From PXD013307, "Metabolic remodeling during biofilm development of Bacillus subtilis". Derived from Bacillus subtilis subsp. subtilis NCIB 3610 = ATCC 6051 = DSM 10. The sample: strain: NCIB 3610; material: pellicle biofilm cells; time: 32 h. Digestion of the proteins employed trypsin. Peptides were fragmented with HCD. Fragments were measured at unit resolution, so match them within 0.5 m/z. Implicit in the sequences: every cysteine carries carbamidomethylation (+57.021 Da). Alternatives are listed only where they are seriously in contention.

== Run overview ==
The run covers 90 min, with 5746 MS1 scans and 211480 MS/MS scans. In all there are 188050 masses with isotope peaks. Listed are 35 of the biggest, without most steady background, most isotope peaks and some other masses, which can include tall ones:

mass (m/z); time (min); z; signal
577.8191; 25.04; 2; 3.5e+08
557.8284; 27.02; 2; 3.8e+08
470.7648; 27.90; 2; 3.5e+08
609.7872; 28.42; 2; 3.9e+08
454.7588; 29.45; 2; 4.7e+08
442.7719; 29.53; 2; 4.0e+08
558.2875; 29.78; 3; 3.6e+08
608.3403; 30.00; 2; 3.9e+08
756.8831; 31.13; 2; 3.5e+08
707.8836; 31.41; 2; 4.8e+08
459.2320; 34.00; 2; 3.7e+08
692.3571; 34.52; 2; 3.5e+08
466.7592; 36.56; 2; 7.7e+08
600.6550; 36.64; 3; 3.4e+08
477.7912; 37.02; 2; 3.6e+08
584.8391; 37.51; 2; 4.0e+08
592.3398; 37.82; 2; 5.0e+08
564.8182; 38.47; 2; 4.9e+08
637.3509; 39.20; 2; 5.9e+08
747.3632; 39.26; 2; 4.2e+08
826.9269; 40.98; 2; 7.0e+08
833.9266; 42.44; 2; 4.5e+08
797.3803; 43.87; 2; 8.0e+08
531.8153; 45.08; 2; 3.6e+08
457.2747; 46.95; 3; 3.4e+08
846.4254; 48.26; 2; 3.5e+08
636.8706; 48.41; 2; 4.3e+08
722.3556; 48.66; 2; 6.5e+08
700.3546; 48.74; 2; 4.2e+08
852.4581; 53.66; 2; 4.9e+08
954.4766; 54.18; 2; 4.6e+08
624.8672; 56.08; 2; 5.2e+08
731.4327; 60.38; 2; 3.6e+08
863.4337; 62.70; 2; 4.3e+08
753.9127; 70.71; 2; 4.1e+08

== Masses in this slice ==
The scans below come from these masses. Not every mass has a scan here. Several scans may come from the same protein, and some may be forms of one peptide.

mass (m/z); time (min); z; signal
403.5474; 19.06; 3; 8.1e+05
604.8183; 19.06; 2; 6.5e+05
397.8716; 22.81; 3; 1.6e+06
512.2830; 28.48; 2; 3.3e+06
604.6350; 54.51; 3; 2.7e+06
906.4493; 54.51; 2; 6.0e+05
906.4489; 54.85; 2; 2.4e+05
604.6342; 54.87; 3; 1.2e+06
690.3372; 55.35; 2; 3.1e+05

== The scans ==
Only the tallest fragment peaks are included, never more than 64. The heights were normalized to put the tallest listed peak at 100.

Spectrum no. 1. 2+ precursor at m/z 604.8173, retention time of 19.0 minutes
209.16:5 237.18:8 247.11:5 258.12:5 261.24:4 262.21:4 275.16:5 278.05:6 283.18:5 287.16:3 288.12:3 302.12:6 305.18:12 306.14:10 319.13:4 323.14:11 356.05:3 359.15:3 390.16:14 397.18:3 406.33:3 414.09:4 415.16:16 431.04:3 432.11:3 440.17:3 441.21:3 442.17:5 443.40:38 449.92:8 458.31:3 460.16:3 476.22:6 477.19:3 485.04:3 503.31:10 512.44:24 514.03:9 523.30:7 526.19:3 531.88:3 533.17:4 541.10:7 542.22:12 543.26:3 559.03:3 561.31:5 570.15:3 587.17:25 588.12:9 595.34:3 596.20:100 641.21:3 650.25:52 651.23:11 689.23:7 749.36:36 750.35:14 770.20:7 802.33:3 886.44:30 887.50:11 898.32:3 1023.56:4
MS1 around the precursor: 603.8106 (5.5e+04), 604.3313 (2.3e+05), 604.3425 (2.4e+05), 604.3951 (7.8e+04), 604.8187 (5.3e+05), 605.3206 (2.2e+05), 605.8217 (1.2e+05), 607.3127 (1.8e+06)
Annotation: 596.20 is parent-H2O^2 | 650.25 is y6 | 749.36 is y7 | 886.44 is y8 | 512.44 is y9^2 | 390.16 is y4 | 750.35 is y7 13C | 542.22 is b5-NH3 | 305.18 is b3-H2O | 887.50 is y8 13C | 323.14 is b3 | 651.23 is y6 13C | 503.31 is y5 | 689.23 is b6-NH3 | 302.12 is y3-NH3 | 442.17 is b4-H2O | 1023.56 is y9 | 319.13 is y3 | 543.26 is b5-NH3 13C | 432.11 is a4 | 460.16 is b4 | 802.33 is b7-NH3
Plausible peptides:
- QGHHVFIASGR - confident
Protein: Putative phosphatase YkrA (ykrA, Q45494)

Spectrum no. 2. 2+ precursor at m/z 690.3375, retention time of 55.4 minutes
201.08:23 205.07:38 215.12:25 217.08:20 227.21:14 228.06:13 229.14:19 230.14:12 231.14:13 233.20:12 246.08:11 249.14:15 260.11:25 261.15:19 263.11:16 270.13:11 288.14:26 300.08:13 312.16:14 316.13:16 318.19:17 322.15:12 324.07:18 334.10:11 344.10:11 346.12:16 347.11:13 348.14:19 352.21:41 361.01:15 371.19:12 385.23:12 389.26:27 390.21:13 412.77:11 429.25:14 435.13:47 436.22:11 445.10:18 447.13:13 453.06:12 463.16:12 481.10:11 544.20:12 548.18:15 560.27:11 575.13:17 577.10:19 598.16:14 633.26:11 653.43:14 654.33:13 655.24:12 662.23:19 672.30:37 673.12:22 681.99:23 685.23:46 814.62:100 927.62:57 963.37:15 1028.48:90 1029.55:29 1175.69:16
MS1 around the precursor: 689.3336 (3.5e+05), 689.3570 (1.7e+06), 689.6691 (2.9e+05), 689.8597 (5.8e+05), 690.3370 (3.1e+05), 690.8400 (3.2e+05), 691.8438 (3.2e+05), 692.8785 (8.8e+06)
Annotation: 814.62 is y6 | 1028.48 is y8 | 927.62 is y7 | 435.13 is y3 or b4-H2O | 685.23 is y5 | 352.21 is b3 | 205.07 is b2 | 1029.55 is y8 13C | 324.07 is a3 | 1175.69 is y9 | 548.18 is b5-H2O | 598.16 is y4 | 322.15 is y2 | 453.06 is b4 | 334.10 is b3-H2O
Plausible peptides:
- M[+15.9949]GFTIESYLFR - confident
Protein: Uncharacterized N-acetyltransferase YhdJ (yhdJ, O07579)

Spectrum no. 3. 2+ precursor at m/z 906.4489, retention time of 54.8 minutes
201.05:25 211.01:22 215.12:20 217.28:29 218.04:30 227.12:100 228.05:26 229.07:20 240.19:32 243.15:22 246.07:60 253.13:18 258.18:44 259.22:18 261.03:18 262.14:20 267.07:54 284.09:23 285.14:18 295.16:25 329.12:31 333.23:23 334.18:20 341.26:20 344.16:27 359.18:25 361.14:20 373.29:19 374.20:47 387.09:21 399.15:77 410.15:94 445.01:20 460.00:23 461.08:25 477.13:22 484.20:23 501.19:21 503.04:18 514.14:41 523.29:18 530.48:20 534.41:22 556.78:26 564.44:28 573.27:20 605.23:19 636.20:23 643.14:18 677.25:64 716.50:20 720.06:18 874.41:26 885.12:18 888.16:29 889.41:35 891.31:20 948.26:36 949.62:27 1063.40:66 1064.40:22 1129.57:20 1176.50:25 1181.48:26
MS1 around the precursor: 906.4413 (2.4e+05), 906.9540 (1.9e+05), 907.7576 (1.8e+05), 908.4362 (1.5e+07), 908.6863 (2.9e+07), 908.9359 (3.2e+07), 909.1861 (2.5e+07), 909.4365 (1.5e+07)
Annotation: 227.12 is b2 | 399.15 is y3 | 1063.40 is y9 | 677.25 is y5 | 374.20 is b3 | 514.14 is y4 | 948.26 is y8 | 1176.50 is y10 | 636.20 is b5 | 1064.40 is y9 13C | 891.31 is y7 | 262.14 is y2 | 720.06 is y12^2
Plausible peptides:
- LIFFDIDGTIYDHDK - confident
Protein: Putative phosphatase YkrA (ykrA, Q45494)

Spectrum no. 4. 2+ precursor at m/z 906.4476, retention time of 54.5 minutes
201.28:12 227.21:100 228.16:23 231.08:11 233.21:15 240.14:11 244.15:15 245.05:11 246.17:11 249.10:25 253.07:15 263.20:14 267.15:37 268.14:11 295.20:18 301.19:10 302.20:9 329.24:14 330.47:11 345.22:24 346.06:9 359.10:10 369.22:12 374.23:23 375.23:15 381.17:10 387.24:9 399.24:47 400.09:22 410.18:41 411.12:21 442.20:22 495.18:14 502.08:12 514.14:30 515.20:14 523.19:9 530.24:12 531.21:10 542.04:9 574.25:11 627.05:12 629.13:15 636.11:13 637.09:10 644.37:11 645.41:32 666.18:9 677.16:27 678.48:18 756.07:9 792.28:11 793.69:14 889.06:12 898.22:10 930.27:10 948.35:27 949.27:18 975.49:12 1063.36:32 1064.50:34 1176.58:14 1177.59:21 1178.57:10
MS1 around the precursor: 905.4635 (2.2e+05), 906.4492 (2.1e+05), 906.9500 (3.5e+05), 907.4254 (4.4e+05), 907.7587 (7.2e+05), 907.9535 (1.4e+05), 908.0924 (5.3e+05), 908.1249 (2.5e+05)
Same precursor as scan 3 and at about the same time. Shared peaks include that scan's b3, b5, y3, y4, y5, y8, y9 and y10.
Annotation: 227.21 is b2 | 399.24 is y3 | 1063.36 is y9 | 514.14 is y4 | 677.16 is y5 | 948.35 is y8 | 374.23 is b3 | 949.27 is y8 13C | 244.15 is y2-H2O | 1176.58 is y10 | 515.20 is y4 13C | 636.11 is b5 | 381.17 is y3-H2O
Plausible peptides:
- LIFFDIDGTIYDHDK - confident
Protein: Putative phosphatase YkrA (ykrA, Q45494)

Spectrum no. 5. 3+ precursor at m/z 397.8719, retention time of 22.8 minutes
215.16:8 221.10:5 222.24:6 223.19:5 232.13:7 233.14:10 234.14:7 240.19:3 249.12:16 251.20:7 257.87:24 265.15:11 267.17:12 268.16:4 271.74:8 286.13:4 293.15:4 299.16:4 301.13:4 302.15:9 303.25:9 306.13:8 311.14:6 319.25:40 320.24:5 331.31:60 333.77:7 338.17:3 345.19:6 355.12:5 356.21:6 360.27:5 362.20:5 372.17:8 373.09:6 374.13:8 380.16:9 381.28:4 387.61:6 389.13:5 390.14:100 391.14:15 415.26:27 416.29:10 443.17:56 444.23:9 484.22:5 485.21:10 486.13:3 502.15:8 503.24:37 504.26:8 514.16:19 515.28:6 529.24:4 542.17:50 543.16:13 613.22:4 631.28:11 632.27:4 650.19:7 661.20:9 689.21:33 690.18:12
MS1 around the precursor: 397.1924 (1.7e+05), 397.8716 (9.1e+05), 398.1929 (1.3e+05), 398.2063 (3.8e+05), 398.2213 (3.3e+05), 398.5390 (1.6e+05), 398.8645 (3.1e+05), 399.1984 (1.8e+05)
Compared with scan 1, this peptide measures about 17.03 Da lighter. Shared peaks include that scan's y3, y4 and y5. Moved by the same mass: that scan's b3 to 306.13, b4 to 443.17.
Annotation: 390.14 is y4 | 443.17 is b4 | 542.17 is b5 | 319.25 is y3 | 503.24 is y5 | 689.21 is b6 | 391.14 is y4 13C | 543.16 is b5 13C | 690.18 is b6 13C | 485.21 is y5-H2O | 444.23 is b4 13C | 306.13 is b3 | 504.26 is y5 13C | 372.17 is y4-H2O | 232.13 is y2 | 301.13 is y3-H2O | 486.13 is y5-H2O 13C
Plausible peptides:
- [-17.0265]-QGHHVFIASGR - confident
Protein: Putative phosphatase YkrA (ykrA, Q45494)

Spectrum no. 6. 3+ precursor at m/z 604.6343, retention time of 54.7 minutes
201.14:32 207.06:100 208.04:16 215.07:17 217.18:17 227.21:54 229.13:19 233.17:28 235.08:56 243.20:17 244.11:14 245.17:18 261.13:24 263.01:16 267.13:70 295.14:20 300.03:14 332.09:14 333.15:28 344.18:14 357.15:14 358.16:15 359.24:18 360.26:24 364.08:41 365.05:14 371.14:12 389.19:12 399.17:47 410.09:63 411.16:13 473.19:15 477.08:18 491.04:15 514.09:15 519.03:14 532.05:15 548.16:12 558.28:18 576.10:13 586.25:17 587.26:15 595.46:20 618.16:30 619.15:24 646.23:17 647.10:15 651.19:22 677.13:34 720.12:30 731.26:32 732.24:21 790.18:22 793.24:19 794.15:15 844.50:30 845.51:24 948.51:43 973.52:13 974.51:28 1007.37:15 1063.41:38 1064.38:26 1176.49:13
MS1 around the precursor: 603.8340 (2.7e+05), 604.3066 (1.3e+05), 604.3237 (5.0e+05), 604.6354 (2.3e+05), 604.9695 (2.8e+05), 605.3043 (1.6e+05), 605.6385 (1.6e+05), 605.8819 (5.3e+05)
The same neutral mass as scan 4, in a different charge state and at about the same time. Recurring here: scan 4's b2, y3, y4, y5, y8, y9 and y10.
Annotation: 227.21 is b2 | 399.17 is y3 | 948.51 is y8 | 1063.41 is y9 | 677.13 is y5 | 720.12 is y12^2 | 1064.38 is y9 13C | 790.18 is y6 | 793.24 is y13^2 | 245.17 is y2-NH3 | 646.23 is y11^2 | 514.09 is y4 | 1176.49 is y10
Plausible peptides:
- LIFFDIDGTIYDHDK - confident
Protein: Putative phosphatase YkrA (ykrA, Q45494)

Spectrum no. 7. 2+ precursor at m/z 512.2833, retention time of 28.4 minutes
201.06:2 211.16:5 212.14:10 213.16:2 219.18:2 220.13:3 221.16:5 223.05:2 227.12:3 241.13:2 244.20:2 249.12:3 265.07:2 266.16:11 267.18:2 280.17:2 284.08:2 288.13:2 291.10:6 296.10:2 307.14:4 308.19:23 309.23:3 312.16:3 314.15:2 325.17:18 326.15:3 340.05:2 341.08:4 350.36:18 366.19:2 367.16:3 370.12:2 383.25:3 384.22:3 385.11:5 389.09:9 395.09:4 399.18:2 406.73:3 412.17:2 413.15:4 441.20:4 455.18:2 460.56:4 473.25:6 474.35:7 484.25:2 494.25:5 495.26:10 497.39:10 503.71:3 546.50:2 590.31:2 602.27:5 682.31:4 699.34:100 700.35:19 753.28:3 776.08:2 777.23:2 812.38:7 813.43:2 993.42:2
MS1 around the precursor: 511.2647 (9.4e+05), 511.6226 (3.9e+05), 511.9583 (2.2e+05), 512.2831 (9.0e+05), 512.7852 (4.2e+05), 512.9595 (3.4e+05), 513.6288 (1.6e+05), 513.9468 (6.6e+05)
Annotation: 699.34 is y6 | 308.19 is b3-NH3 | 700.35 is y6 13C | 325.17 is b3 | 350.36 is y6^2 | 212.14 is b2 | 812.38 is y7 | 473.25 is y4 | 602.27 is y5 | 682.31 is y6-NH3 | 307.14 is b3-H2O | 406.73 is y7^2 | 813.43 is y7 13C | 288.13 is y2
Plausible peptides:
- NPLPENAIR - confident
Protein: Putative phosphatase YkrA (ykrA, Q45494)

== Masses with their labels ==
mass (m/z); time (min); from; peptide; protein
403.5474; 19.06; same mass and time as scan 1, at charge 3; QGHHVFIASGR; ykrA
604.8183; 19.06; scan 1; QGHHVFIASGR; ykrA
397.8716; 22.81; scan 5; [-17.0265]-QGHHVFIASGR; ykrA
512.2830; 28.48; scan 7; NPLPENAIR; ykrA
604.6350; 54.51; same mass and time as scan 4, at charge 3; LIFFDIDGTIYDHDK; ykrA
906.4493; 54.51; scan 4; LIFFDIDGTIYDHDK; ykrA
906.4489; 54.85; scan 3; LIFFDIDGTIYDHDK; ykrA
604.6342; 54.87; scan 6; LIFFDIDGTIYDHDK; ykrA
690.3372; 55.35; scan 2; M[+15.9949]GFTIESYLFR; yhdJ

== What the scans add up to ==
- Scans 1, 3, 4, 5, 6 and 7: 3 peptides of Putative phosphatase YkrA (ykrA, Q45494). These scans cover residues 5-19, 35-45 and 80-88 of its 257 residues.